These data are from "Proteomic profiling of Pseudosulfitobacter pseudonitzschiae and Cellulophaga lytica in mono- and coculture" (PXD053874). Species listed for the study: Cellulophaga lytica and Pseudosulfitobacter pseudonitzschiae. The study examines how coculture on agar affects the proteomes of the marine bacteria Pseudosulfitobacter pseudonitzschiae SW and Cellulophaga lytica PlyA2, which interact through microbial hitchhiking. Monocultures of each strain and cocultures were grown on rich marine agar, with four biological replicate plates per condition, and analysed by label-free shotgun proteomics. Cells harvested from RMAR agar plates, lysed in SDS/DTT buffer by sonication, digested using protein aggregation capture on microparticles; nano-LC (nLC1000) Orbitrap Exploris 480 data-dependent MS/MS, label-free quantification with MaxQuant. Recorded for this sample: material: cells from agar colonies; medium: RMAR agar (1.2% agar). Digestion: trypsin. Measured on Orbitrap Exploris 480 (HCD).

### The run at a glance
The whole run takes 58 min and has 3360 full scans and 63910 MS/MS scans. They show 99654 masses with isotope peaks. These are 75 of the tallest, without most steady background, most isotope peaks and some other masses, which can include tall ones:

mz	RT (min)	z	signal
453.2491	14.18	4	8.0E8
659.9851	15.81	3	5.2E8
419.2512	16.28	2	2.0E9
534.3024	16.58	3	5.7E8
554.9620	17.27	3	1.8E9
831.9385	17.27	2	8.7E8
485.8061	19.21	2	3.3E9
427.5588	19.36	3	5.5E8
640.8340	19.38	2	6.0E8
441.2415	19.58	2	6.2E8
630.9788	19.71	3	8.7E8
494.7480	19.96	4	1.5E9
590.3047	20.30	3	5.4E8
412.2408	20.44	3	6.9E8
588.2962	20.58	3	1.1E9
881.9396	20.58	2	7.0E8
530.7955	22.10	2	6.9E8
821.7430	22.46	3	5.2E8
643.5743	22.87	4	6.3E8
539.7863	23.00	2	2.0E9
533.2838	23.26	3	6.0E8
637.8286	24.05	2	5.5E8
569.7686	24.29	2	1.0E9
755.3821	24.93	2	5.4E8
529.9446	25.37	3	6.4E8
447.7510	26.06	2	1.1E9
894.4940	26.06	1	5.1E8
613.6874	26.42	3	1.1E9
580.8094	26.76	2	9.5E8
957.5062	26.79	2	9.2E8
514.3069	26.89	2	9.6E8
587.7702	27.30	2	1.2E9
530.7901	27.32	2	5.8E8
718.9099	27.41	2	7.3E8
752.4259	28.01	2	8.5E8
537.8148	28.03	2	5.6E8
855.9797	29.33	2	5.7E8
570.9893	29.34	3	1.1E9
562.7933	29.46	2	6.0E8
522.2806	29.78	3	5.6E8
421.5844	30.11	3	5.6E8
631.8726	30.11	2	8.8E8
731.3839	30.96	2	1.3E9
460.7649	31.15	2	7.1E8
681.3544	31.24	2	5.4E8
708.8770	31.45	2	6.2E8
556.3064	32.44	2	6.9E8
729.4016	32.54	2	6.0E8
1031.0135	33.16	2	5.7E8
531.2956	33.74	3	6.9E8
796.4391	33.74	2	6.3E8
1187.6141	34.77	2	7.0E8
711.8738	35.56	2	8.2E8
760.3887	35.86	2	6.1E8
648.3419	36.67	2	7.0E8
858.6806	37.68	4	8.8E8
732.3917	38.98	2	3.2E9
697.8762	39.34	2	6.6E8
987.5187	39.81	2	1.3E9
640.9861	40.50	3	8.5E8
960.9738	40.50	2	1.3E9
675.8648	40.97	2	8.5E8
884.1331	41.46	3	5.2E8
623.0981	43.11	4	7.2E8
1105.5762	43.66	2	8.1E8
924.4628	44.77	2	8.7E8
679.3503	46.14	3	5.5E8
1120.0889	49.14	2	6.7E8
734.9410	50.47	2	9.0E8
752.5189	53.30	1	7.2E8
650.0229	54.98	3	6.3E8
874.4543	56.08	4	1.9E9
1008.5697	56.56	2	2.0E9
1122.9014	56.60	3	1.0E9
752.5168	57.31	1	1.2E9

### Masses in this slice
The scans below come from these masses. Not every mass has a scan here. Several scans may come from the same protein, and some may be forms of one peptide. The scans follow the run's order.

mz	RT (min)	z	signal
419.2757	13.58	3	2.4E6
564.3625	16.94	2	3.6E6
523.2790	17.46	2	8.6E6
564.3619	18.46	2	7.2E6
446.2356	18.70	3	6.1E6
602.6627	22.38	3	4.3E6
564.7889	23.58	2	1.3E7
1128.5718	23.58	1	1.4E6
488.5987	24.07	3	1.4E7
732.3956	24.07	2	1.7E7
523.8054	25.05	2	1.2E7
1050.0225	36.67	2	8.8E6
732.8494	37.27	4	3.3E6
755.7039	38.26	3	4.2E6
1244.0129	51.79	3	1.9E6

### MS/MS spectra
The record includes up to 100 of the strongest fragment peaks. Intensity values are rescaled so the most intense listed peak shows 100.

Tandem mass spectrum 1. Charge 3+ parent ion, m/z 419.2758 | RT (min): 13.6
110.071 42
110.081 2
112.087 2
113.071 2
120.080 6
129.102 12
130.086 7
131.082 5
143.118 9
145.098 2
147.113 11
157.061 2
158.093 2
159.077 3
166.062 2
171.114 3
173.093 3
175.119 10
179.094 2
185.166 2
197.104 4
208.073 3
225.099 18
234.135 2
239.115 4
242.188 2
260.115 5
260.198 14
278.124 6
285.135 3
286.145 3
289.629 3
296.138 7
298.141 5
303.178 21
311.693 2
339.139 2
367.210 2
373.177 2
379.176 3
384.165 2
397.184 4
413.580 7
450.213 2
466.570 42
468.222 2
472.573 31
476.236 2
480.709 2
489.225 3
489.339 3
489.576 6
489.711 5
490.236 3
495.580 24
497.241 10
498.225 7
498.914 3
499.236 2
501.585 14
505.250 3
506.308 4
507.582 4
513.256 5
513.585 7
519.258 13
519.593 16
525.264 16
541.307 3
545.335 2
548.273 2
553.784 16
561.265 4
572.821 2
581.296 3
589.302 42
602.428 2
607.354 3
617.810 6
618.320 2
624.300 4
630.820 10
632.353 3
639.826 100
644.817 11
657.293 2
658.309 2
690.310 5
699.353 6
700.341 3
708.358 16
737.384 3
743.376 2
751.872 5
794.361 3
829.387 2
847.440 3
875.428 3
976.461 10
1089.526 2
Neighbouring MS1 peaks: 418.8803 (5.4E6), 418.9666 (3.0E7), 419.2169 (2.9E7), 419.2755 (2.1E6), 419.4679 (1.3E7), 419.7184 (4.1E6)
Peak identities: y1 = 147.113; y4 = 489.339; y5 = 602.428; b2 = 242.188; b6 = 541.307; y1-H2O = 129.102; y1-NH3 = 130.086; b5-NH3^2+ = 234.135
Best hit: KIANGGILITKK
Certainty: probable, 90%
Source protein: Outer membrane protein (Celly_1457, F0RIF3)

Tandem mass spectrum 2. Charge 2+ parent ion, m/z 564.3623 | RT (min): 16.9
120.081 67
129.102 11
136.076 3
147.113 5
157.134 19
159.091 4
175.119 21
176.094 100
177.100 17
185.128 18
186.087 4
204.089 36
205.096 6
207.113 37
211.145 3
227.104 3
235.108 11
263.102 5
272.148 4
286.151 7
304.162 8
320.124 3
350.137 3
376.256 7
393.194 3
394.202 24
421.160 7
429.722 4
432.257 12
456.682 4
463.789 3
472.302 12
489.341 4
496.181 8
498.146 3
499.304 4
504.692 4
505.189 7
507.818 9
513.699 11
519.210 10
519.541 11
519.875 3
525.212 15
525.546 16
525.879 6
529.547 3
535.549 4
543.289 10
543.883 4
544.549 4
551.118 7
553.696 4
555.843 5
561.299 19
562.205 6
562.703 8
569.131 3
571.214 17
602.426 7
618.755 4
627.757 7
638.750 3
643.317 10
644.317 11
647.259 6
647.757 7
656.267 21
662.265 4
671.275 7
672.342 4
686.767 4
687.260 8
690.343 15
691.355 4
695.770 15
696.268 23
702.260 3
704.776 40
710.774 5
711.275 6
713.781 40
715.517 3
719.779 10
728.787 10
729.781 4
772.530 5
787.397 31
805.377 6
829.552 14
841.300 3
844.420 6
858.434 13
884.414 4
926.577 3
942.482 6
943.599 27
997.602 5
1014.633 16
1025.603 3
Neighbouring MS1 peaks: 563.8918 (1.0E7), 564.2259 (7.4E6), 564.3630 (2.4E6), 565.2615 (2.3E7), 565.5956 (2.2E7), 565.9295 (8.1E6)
Relative to scan 1, this peptide measures about 128.10 Da lighter. Recurring here: scan 1's y1, y4 and y5.
Peak identities: y1 = 147.113; y3 = 376.256; y4 = 489.341; y5 = 602.426; y6 = 715.517; y7 = 772.530; y8 = 829.552; y9 = 943.599; y9^2+ = 472.302; y10 = 1014.633; y10^2+ = 507.818; b2 = 185.128; y1-H2O = 129.102; y9-NH3 = 926.577; y9-NH3^2+ = 463.789; y10-NH3 = 997.602; y10-NH3^2+ = 499.304; a2 = 157.134; parent-NH3^2+ = 555.843
Best hit: IANGGILITKK
Certainty: probable, 90%
Source protein: Outer membrane protein (Celly_1457, F0RIF3)

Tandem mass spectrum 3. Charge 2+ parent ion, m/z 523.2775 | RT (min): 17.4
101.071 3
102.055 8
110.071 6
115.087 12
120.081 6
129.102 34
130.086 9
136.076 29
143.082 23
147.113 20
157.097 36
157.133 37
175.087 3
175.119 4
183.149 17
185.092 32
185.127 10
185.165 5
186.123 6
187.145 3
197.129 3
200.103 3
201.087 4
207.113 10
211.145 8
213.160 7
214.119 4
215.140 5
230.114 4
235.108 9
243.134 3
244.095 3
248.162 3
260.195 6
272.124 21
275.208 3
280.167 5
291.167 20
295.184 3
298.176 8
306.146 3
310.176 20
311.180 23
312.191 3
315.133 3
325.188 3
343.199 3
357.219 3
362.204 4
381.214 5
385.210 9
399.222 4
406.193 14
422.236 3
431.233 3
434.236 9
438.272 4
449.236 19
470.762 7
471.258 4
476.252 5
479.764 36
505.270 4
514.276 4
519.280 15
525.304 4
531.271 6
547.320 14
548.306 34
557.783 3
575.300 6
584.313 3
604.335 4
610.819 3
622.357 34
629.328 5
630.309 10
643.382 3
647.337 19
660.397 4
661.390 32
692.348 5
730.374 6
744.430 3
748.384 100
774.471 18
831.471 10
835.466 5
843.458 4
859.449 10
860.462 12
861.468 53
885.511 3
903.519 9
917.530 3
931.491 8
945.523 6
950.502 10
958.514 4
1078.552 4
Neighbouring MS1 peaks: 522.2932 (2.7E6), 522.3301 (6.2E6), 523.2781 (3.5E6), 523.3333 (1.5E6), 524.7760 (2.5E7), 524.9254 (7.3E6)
Peak identities: y1 = 147.113; y3 = 291.167; y4 = 406.193; y5 = 519.280; y6 = 647.337; y7 = 748.384; y8 = 861.468; y8^2+ = 431.233; y9 = 958.514; y9^2+ = 479.764; b2 = 185.092; b3 = 298.176; b4 = 399.222; y1-H2O = 129.102; y1-NH3 = 130.086; y6-H2O = 629.328; y6-NH3 = 630.309; y7-H2O = 730.374; y8-H2O = 843.458; y8-H2O^2+ = 422.236; y9-H2O^2+ = 470.762; b3-H2O = 280.167; b4-H2O = 381.214; b6-H2O = 622.357; a2 = 157.097; parent-H2O^2+ = 514.276; int(PI-CO) = 183.149; int(IT-CO) = 187.145; int(IT-H2O) = 197.129; int(PI) = 211.145; int(IT) = 215.140; int(TQ) = 230.114; int(PIT) = 312.191; int(ITQ-H2O) = 325.188; int(ITQ) = 343.199; immonium Q = 101.071
Best hit: SPITQIDGSK
Certainty: probable, 90%
Source protein: Outer membrane protein (Celly_1457, F0RIF3)

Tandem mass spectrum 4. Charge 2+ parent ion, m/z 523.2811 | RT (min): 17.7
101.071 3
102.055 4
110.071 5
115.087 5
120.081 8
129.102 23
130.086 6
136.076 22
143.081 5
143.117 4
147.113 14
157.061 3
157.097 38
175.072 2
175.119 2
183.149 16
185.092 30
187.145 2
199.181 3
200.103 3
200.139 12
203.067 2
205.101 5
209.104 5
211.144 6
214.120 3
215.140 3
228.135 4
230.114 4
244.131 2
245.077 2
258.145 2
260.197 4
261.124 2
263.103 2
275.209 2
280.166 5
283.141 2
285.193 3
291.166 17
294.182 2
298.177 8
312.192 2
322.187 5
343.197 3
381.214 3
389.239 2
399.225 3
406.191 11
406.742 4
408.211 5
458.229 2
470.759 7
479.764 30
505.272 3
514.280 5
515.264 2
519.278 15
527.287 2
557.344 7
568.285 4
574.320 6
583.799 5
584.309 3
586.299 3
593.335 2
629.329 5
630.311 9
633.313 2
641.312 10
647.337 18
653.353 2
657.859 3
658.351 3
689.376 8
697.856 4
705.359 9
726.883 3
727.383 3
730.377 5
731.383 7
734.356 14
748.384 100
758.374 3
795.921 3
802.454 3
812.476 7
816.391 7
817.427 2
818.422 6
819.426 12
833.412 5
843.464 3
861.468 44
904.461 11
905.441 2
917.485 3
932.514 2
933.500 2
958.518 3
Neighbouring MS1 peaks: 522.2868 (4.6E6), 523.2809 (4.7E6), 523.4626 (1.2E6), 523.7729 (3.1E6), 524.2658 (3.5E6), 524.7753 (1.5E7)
Same precursor as scan 3 and at about the same time. The peaks in common include that scan's y3, y4, y5, y6, y7, y8, y9 and y9^2+.
Peak identities: y1 = 147.113; y3 = 291.166; y4 = 406.191; y5 = 519.278; y6 = 647.337; y7 = 748.384; y8 = 861.468; y9 = 958.518; y9^2+ = 479.764; b2 = 185.092; b3 = 298.177; b4 = 399.225; b5 = 527.287; y1-H2O = 129.102; y1-NH3 = 130.086; y6-H2O = 629.329; y6-NH3 = 630.311; y7-H2O = 730.377; y8-H2O = 843.464; y9-H2O^2+ = 470.759; b3-H2O = 280.166; b4-H2O = 381.214; a2 = 157.097; parent-H2O^2+ = 514.280; int(PI-CO) = 183.149; int(IT-CO) = 187.145; int(PI) = 211.144; int(IT) = 215.140; int(TQ) = 230.114; int(PIT-H2O) = 294.182; int(PIT) = 312.192; int(ITQ) = 343.197; immonium Q = 101.071
Best hit: SPITQIDGSK
Certainty: secure, 99%
Source protein: Outer membrane protein (Celly_1457, F0RIF3)
Looks chimeric with: AAGITEEDLK (2+), giving b2 = 143.081; b3 = 200.103; y2 = 260.197; y5 = 633.313; y6 = 734.356; y8 = 904.461

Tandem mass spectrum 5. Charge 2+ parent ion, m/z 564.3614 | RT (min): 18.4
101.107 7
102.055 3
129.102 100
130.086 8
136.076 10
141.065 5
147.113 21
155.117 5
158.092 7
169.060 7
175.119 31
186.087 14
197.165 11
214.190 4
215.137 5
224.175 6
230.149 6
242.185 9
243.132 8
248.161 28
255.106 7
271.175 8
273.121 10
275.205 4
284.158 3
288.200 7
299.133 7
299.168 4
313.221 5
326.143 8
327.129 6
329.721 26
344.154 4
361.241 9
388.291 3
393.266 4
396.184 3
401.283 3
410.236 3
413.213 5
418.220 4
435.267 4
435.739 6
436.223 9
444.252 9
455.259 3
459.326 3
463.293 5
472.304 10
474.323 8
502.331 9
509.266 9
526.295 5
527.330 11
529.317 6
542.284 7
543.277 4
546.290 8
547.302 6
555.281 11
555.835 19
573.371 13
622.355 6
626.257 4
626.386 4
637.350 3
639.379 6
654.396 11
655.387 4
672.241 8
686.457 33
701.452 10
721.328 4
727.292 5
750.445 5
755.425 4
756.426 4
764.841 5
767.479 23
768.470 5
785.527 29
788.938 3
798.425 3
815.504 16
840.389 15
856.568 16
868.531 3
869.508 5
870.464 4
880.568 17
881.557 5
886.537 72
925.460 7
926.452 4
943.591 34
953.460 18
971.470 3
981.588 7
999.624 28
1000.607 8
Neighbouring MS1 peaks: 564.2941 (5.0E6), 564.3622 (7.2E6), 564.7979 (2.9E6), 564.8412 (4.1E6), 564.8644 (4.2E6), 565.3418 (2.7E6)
Against scan 1, the neutral mass is about 128.10 Da lighter. The peaks in common include that scan's b2 and y1. Shifted by that mass: scan 1's y4 to 361.241 (y3 here), y5 to 474.323 (y4 here).
Peak identities: y1 = 147.113; y2 = 248.161; y3 = 361.241; y4 = 474.323; y7 = 701.452; y8 = 815.504; y9 = 886.537; y10 = 999.624; b2 = 242.185; b3 = 313.221; b7 = 654.396; b8 = 767.479; b9 = 880.568; y1-H2O = 129.102; y1-NH3 = 130.086; y2-H2O = 230.149; y9-H2O = 868.531; y9-NH3 = 869.508; b2-H2O = 224.175; b4-NH3 = 410.236; b8-NH3 = 750.445; a1 = 101.107; a2 = 214.190
Best hit: KIANGGILITK
Certainty: secure, 99%
Source protein: Outer membrane protein (Celly_1457, F0RIF3)
Looks chimeric with: ANSAVLNALKK (2+), giving b2 = 186.087; b3 = 273.121; y3 = 388.291; y4 = 459.326; y5 = 573.371; y6 = 686.457; y7 = 785.527; y8 = 856.568; y9 = 943.591

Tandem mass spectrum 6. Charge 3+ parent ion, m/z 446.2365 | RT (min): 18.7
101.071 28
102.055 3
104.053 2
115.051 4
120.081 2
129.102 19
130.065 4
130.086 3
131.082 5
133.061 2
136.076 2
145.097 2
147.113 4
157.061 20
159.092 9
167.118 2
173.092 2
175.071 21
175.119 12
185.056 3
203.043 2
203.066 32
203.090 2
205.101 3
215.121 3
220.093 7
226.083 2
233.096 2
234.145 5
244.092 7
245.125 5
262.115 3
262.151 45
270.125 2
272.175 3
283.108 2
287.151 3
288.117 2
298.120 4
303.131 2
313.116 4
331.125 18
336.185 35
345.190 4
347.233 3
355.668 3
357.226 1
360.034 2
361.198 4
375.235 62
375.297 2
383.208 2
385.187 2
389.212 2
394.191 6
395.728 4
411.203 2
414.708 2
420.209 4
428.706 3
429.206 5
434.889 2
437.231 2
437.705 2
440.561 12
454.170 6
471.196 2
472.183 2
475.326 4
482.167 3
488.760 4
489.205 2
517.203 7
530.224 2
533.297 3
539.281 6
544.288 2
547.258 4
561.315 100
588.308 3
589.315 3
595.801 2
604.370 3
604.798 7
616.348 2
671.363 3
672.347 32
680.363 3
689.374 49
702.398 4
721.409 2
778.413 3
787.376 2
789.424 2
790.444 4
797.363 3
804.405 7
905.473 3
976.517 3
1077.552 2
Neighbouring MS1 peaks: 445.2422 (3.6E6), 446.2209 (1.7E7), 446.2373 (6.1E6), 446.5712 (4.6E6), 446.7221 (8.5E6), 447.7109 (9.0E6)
Peak identities: y1 = 147.113; y2 = 234.145; y3 = 347.233; y4 = 475.326; y5 = 604.370; y6 = 790.444; y6^2+ = 395.728; y7 = 905.473; y8 = 976.517; y8^2+ = 488.760; y9 = 1077.552; y9^2+ = 539.281; y10^2+ = 604.798; b5 = 547.258; b10^2+ = 595.801; y1-H2O = 129.102; y1-NH3 = 130.086; b5-NH3 = 530.224; parent-NH3^3+ = 440.561; immonium E = 102.055; immonium M = 104.053; immonium W = 159.092
Best hit: KMTADWEKLSK
Certainty: probable, 90%
Source protein: Outer membrane protein (Celly_1457, F0RIF3)
Looks chimeric with: SDQWISR (2+), giving y1 = 175.119; b2 = 203.066; y2 = 262.151; b3 = 331.125; y3 = 375.235; b4 = 517.203; y4 = 561.315; y5 = 689.374; y6 = 804.405

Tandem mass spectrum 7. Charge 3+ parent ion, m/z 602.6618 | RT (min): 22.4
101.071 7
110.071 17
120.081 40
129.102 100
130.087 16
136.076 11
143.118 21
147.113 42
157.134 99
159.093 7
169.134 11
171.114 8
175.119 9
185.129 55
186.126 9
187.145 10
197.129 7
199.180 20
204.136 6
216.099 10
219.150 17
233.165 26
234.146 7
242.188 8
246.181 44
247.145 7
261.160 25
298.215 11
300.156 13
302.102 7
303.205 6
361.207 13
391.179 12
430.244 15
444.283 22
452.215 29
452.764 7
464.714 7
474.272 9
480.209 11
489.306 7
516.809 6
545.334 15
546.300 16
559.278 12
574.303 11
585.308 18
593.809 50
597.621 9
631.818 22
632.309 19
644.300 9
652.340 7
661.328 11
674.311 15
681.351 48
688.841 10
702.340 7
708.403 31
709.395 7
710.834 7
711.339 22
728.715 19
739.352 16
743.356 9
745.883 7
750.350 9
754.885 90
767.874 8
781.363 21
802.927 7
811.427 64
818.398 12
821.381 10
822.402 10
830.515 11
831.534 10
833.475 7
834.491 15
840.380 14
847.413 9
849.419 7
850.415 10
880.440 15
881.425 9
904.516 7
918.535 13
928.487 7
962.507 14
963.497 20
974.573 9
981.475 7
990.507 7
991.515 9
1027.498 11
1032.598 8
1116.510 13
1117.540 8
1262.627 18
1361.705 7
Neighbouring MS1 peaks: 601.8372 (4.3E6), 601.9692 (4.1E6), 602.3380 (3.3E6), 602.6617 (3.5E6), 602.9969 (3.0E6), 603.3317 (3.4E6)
Peak identities: y1 = 147.113; y2 = 246.181; y3 = 361.207; y4 = 489.306; y7 = 830.515; y10^2+ = 574.303; y11 = 1262.627; y11^2+ = 631.818; y12 = 1361.705; y12^2+ = 681.351; y13^2+ = 754.885; y14^2+ = 811.427; b2 = 185.129; b3 = 298.215; y1-H2O = 129.102; y1-NH3 = 130.087; y13-H2O^2+ = 745.883; a2 = 157.134; immonium F = 120.081
Best hit: AIIFVDDSDKNVKDVK
Certainty: secure, 99%
Source protein: Outer membrane protein (Celly_1457, F0RIF3)

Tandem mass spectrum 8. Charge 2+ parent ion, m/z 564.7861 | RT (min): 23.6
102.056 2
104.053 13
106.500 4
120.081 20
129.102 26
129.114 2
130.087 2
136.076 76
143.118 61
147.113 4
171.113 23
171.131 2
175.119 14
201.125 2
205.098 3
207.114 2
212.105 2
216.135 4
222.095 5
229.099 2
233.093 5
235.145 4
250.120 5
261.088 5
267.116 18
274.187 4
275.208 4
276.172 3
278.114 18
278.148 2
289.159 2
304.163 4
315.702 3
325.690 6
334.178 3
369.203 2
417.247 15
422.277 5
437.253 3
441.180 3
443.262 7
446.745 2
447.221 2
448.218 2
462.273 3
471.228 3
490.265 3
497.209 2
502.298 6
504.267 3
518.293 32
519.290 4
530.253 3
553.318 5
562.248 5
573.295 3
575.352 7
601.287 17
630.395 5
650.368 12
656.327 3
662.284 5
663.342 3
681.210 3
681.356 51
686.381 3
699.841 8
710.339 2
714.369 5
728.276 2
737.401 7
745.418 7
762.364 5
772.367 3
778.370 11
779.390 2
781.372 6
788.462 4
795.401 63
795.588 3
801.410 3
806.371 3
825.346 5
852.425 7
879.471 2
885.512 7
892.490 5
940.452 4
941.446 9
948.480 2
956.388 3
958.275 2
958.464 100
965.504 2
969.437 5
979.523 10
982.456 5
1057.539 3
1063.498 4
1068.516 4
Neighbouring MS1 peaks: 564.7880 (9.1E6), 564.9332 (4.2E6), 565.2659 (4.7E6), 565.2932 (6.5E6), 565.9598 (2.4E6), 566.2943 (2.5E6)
Peak identities: y1 = 175.119; y2 = 304.163; y3 = 417.247; y4 = 518.293; y5 = 681.356; y6 = 795.401; y7 = 958.464; y8 = 1057.539; b2 = 171.113; b3 = 334.178; b4 = 448.218; y5-H2O = 663.342; y6-NH3 = 778.370; y7-H2O = 940.452; y7-NH3 = 941.446; a2 = 143.118; int(YN-CO) = 250.120; int(YN) = 278.114; int(YNY) = 441.180; immonium E = 102.056; immonium R = 129.114; immonium Y = 136.076
Best hit: AVYNYTLER
Certainty: probable, 90%
Source protein: Outer membrane protein (Celly_1457, F0RIF3)

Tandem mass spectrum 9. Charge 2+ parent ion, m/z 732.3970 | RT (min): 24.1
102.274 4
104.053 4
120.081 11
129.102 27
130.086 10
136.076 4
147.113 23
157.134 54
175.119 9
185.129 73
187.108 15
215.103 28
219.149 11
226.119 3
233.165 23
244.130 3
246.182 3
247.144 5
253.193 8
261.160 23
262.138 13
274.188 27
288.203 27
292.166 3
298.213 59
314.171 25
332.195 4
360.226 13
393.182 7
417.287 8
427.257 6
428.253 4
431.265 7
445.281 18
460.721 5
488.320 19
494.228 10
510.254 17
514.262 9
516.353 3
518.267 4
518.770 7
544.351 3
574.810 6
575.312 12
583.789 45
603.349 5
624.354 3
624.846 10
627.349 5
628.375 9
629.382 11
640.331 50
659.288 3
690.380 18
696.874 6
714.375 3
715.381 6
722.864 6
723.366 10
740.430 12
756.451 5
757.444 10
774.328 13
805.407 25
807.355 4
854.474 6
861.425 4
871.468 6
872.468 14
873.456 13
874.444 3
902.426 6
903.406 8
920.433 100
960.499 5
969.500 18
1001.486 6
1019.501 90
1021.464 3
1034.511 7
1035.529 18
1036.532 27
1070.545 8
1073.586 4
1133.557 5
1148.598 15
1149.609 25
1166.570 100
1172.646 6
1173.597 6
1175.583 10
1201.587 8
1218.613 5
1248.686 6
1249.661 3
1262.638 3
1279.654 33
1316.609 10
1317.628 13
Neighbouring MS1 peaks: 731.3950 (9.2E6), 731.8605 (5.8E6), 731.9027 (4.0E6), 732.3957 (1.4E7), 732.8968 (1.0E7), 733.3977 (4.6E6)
Compared with scan 7, the neutral mass is about 342.18 Da lighter. Recurring here: scan 7's b2, b3, y1 and y2. Shifted by that mass, divided by the ion's charge: that scan's y7 to 488.320 (y4 here), y11 to 920.433 (y8 here), y11^2+ to 460.721 (y8^2+ here), y12 to 1019.501 (y9 here), y12^2+ to 510.254 (y9^2+ here).
Peak identities: y1 = 147.113; y2 = 246.182; y3 = 360.226; y4 = 488.320; y5 = 603.349; y6 = 690.380; y7 = 805.407; y8 = 920.433; y8^2+ = 460.721; y9 = 1019.501; y9^2+ = 510.254; y10 = 1166.570; y10^2+ = 583.789; y11 = 1279.654; y11^2+ = 640.331; y12^2+ = 696.874; b2 = 185.129; b3 = 298.213; b4 = 445.281; b5 = 544.351; y1-H2O = 129.102; y1-NH3 = 130.086; y8-H2O = 902.426; y8-NH3 = 903.406; y9-H2O = 1001.486; y11-NH3 = 1262.638; a2 = 157.134; a4 = 417.287; a5 = 516.353; int(VD-CO) = 187.108; int(VD) = 215.103; int(FV-CO) = 219.149; int(IF-CO) = 233.165; int(DK) = 244.130; int(FV) = 247.144; int(IF) = 261.160; immonium F = 120.081
Best hit: AIIFVDDSDKNVK
Certainty: probable, 90%
Source protein: Outer membrane protein (Celly_1457, F0RIF3)
Looks chimeric with: LREDILNDTMDK (2+), giving y2 = 262.138; y3 = 393.182; y4 = 494.228; b4 = 514.262; b5 = 627.349; b6 = 740.430; b7 = 854.474; b8 = 969.500; b9 = 1070.545; b10 = 1201.587; b11 = 1316.609

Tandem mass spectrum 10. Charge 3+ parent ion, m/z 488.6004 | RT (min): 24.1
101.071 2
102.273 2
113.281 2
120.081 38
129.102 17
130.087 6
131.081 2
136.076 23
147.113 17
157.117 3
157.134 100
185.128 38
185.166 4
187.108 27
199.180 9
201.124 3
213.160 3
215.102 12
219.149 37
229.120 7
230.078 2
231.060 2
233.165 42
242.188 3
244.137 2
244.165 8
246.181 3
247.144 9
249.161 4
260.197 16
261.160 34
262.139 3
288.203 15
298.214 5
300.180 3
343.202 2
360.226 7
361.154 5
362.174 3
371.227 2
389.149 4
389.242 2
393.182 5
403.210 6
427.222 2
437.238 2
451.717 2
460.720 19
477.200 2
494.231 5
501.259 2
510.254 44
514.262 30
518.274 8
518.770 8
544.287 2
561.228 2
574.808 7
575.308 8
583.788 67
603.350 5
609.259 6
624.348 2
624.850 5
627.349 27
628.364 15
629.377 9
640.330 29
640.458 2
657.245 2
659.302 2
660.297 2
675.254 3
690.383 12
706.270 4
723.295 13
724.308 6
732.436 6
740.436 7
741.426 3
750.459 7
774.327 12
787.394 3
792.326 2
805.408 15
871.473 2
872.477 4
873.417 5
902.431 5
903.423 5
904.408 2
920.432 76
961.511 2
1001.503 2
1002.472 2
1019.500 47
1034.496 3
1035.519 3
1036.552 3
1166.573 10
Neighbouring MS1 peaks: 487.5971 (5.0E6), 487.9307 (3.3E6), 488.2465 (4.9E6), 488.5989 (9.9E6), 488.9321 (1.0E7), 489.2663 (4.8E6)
Same neutral mass as scan 9, in a different charge state and at about the same time. Shared peaks include scan 9's y7, y8, y8^2+, y9, y9^2+, y10, y10^2+ and y11^2+.
Peak identities: y1 = 147.113; y2 = 246.181; y3 = 360.226; y5 = 603.350; y6 = 690.383; y7 = 805.408; y7^2+ = 403.210; y8 = 920.432; y8^2+ = 460.720; y9 = 1019.500; y9^2+ = 510.254; y10 = 1166.573; y10^2+ = 583.788; y11^2+ = 640.330; y11^3+ = 427.222; b2 = 185.128; b3 = 298.214; y1-H2O = 129.102; y1-NH3 = 130.087; y3-NH3 = 343.202; y7-H2O = 787.394; y8-H2O = 902.431; y8-H2O^2+ = 451.717; y9-NH3 = 1002.472; a2 = 157.134; int(VD-CO) = 187.108; int(VD) = 215.102; int(FV-CO) = 219.149; int(DD) = 231.060; int(IF-CO) = 233.165; int(FV) = 247.144; int(IF) = 261.160; int(FVD) = 362.174; int(FVDD) = 477.200; immonium F = 120.081
Best hit: AIIFVDDSDKNVK
Certainty: probable, 90%
Source protein: Outer membrane protein (Celly_1457, F0RIF3)
Looks chimeric with: LREDILNDTMDK (3+), giving y2 = 262.139; y3 = 393.182; y4 = 494.231; b4 = 514.262; y5 = 609.259; b5 = 627.349; y6 = 723.295; b6 = 740.436

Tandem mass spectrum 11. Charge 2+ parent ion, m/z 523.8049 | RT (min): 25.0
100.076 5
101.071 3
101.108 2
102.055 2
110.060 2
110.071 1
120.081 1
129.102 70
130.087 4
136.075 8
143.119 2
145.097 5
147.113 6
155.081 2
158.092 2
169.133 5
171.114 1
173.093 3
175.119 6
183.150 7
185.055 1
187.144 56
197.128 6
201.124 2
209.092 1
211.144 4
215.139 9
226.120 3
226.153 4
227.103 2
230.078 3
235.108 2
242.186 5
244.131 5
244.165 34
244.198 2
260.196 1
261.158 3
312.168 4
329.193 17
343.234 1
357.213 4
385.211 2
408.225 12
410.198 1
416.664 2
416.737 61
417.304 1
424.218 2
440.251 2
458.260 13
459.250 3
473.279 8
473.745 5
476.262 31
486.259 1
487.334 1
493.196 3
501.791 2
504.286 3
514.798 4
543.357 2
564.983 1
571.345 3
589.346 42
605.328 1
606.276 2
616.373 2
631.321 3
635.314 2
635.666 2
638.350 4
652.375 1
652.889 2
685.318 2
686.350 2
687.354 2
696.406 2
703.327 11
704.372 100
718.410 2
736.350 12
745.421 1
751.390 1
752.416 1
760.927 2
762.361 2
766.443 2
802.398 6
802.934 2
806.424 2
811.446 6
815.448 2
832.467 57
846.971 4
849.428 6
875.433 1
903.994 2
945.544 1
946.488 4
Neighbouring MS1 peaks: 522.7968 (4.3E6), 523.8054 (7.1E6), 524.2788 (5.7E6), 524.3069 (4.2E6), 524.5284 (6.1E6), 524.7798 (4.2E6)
Peak identities: y1 = 175.119; y3 = 329.193; y4 = 476.262; y5 = 589.346; y6 = 704.372; y7 = 832.467; y7^2+ = 416.737; y8 = 945.544; y8^2+ = 473.279; b2 = 215.139; b3 = 343.234; b4 = 458.260; b5 = 571.345; b6 = 718.410; y1-NH3 = 158.092; y3-NH3 = 312.168; y7-NH3 = 815.448; y7-NH3^2+ = 408.225; b2-H2O = 197.128; b4-H2O = 440.251; a2 = 187.144; parent-H2O^2+ = 514.798; int(PG) = 155.081; int(LK) = 242.186; int(KD) = 244.131; int(IF) = 261.158; int(LKD) = 357.213; immonium K = 101.108; immonium F = 120.081
Best hit: TLKDIFPGR
Certainty: secure, 99%
Source protein: Outer membrane protein (Celly_1457, F0RIF3)

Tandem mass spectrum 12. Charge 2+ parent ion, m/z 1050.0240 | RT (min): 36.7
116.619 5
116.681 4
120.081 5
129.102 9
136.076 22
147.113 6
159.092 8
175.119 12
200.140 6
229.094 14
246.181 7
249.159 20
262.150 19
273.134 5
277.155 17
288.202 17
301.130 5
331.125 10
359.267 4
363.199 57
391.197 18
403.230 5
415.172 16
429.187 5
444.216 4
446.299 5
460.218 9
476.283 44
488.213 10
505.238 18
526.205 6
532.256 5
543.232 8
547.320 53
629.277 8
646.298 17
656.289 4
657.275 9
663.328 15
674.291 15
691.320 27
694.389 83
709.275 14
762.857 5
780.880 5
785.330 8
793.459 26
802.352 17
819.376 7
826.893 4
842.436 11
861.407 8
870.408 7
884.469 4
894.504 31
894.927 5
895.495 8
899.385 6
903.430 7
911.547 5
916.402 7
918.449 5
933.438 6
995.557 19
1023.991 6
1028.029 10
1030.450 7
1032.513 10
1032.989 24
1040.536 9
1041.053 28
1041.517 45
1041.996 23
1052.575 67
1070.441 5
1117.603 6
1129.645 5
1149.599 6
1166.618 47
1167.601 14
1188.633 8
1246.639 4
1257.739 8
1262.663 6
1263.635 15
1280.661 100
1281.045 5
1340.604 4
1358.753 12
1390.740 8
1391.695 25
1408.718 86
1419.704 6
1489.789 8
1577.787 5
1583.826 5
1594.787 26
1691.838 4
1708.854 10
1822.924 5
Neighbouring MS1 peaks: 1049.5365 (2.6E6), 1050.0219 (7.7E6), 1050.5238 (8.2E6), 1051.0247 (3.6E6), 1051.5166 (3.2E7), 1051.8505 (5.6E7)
Peak identities: y1 = 175.119; y2 = 262.150; y3 = 363.199; y4 = 476.283; y5 = 547.320; y6 = 694.389; y7 = 793.459; y8 = 894.504; y9 = 995.557; y10 = 1052.575; y11 = 1166.618; y12 = 1280.661; y13 = 1408.718; y14 = 1594.787; y15 = 1708.854; b2 = 277.155; b3 = 391.197; b4 = 505.238; b5 = 691.320; b6 = 819.376; y11-NH3 = 1149.599; y12-NH3 = 1263.635; y13-NH3 = 1391.695; y16-NH3^2+ = 903.430; b4-NH3 = 488.213; b5-NH3 = 674.291; b6-NH3 = 802.352; b7-NH3 = 916.402; a2 = 249.159; a5 = 663.328; int(NN) = 229.094; int(NW-CO) = 273.134; int(NW) = 301.130; int(NNW) = 415.172; int(NWQ) = 429.187; int(NNWQ) = 543.232; immonium F = 120.081; immonium Y = 136.076; immonium W = 159.092
Best hit: YLNNWQNNGTTVFALTSR
Certainty: secure, 99%
Source protein: Outer membrane protein (Celly_1457, F0RIF3)

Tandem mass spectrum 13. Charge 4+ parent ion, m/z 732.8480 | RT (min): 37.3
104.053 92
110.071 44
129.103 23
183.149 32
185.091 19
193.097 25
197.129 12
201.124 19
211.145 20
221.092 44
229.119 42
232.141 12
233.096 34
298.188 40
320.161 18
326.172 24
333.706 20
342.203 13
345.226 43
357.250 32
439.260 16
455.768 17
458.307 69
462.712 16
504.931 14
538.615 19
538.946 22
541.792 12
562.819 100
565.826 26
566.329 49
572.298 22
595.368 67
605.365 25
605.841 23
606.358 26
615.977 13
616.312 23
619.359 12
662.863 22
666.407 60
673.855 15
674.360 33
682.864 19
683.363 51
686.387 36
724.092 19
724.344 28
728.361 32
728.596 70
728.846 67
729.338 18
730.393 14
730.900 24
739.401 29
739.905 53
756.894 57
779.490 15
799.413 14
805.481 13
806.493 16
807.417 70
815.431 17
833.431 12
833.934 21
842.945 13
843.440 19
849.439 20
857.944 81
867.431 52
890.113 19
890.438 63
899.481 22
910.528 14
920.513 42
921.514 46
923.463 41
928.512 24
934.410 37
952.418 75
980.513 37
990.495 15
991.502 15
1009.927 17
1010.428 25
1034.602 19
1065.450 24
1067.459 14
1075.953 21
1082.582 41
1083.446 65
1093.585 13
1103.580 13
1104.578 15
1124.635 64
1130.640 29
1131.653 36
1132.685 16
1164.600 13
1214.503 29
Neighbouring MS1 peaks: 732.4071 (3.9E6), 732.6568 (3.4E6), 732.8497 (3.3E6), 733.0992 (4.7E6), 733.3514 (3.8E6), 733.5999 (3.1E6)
Peak identities: y2 = 232.141; y3 = 345.226; y4 = 458.307; y5 = 595.368; y5^2+ = 298.188; y6 = 666.407; y6^2+ = 333.706; y7 = 779.490; y8 = 910.528; y8^2+ = 455.768; y10 = 1082.582; y10^2+ = 541.792; y11^2+ = 605.841; y12^2+ = 662.863; y14^2+ = 756.894; y14^3+ = 504.931; y15^2+ = 807.417; y15^3+ = 538.615; y16^2+ = 857.944; y16^3+ = 572.298; y17^2+ = 923.463; y17^3+ = 615.977; b8 = 952.418; b10 = 1214.503; b18^2+ = 1009.927; b8-H2O = 934.410; b9-H2O = 1065.450; a2 = 233.096; parent-NH3^4+ = 728.596; immonium M = 104.053; immonium H = 110.071; y15^3+ iso1 = 538.946; y17^3+ iso1 = 616.312; parent-NH3^4+ iso1 = 728.846; b18^2+ iso1 = 1010.428
Best hit: EMSYRDGLMMTTGMNKGDMIAHILGR
Certainty: secure, 99%
Source protein: Outer membrane protein (Celly_1457, F0RIF3)
Looks chimeric with: GYVPAEENKKPGAAIGTIPIDSIFTPIK (4+), giving b2 = 221.092; b3 = 320.161; y3 = 357.250; y5 = 605.365; y7 = 805.481; y8 = 920.513

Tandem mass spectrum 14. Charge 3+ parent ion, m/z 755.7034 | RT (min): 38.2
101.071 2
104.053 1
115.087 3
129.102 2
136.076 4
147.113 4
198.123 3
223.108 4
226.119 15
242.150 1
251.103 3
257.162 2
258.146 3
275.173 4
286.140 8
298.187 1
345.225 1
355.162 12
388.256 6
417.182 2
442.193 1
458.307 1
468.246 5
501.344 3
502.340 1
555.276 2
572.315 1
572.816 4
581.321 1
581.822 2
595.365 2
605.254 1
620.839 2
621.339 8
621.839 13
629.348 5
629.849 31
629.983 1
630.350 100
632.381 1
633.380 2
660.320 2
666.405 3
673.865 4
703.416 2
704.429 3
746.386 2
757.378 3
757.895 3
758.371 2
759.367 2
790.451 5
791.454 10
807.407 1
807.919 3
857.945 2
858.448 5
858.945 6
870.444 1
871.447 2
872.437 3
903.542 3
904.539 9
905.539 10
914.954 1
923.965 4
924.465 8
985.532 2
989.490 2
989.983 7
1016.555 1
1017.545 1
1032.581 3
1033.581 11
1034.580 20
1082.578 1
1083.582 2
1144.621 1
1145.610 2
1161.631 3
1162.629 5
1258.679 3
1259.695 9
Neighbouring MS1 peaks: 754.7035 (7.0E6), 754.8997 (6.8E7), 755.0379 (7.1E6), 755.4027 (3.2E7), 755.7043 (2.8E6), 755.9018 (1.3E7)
Peak identities: y3 = 345.225; y4 = 458.307; y5 = 595.365; y5^2+ = 298.187; y6 = 666.405; y10 = 1082.578; y14^2+ = 757.378; y15^2+ = 807.919; y16^2+ = 858.448; y17^2+ = 923.965; y18^2+ = 989.490; b3 = 286.140; b4 = 417.182; y17-H2O^2+ = 914.954; a3 = 258.146; immonium M = 104.053; y16^2+ iso1 = 858.945; y17^2+ iso1 = 924.465; y18^2+ iso1 = 989.983; y10 iso1 = 1083.582
Best hit: DGLMMTTGMN[+0.9840]KGDMIAHILGR picked at isotope +2
Certainty: favoured, 70%
Other possibilities: DGLMMTTGMNKGDMIAHILGR picked at isotope +3 [outside chance, 20%]
Deamidation and a 13C precursor both add about 1 Da.
Source protein: Outer membrane protein (Celly_1457, F0RIF3)

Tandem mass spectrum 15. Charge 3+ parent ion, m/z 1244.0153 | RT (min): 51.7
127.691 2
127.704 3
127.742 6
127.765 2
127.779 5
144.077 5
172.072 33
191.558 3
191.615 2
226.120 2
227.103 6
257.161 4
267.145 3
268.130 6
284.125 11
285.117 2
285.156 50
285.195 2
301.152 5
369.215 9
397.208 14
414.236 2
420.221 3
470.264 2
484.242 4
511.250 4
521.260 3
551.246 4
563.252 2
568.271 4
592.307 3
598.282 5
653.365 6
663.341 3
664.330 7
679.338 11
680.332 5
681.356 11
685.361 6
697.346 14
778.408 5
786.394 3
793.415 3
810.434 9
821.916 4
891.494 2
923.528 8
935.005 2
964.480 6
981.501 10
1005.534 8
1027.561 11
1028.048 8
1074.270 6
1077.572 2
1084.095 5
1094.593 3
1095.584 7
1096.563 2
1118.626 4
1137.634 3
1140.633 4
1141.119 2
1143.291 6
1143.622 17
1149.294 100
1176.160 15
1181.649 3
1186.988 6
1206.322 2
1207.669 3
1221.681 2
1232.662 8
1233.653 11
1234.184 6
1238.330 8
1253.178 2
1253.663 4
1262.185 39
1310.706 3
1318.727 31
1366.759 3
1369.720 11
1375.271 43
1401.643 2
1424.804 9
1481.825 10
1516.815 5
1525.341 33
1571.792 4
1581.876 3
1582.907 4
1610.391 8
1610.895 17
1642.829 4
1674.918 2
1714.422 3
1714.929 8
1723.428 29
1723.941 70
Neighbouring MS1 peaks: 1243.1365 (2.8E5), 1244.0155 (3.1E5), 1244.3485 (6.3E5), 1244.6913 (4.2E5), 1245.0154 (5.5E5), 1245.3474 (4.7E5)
Peak identities: no ion series assigned
Best hit: unidentified

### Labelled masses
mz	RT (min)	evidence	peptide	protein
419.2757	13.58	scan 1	KIANGGILITKK	Outer membrane protein (F0RIF3)
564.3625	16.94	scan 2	IANGGILITKK	Outer membrane protein (F0RIF3)
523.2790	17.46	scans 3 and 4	SPITQIDGSK	Outer membrane protein (F0RIF3)
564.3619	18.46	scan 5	KIANGGILITK	Outer membrane protein (F0RIF3)
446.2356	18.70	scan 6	KMTADWEKLSK	Outer membrane protein (F0RIF3)
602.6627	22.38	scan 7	AIIFVDDSDKNVKDVK	Outer membrane protein (F0RIF3)
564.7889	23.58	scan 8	AVYNYTLER	Outer membrane protein (F0RIF3)
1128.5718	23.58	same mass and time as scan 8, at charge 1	AVYNYTLER	Outer membrane protein (F0RIF3)
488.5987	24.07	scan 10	AIIFVDDSDKNVK	Outer membrane protein (F0RIF3)
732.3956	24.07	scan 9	AIIFVDDSDKNVK	Outer membrane protein (F0RIF3)
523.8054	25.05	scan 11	TLKDIFPGR	Outer membrane protein (F0RIF3)
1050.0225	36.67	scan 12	YLNNWQNNGTTVFALTSR	Outer membrane protein (F0RIF3)
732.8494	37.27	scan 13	EMSYRDGLMMTTGMNKGDMIAHILGR	Outer membrane protein (F0RIF3)
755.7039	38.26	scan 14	DGLMMTTGMN[+0.9840]KGDMIAHILGR picked at isotope +2 (uncertain)	Outer membrane protein (F0RIF3)
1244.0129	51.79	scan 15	unlabelled	-

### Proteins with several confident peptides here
- Scans 1, 2, 3, 4, 5, 6, 7, 8, 9, 10, 11, 12, 13 and 14: 12 peptides of Outer membrane protein (Celly_1457, F0RIF3). These scans cover residues 121-138, 160-204, 211-226, 250-261 and 265-284 of its 294 residues.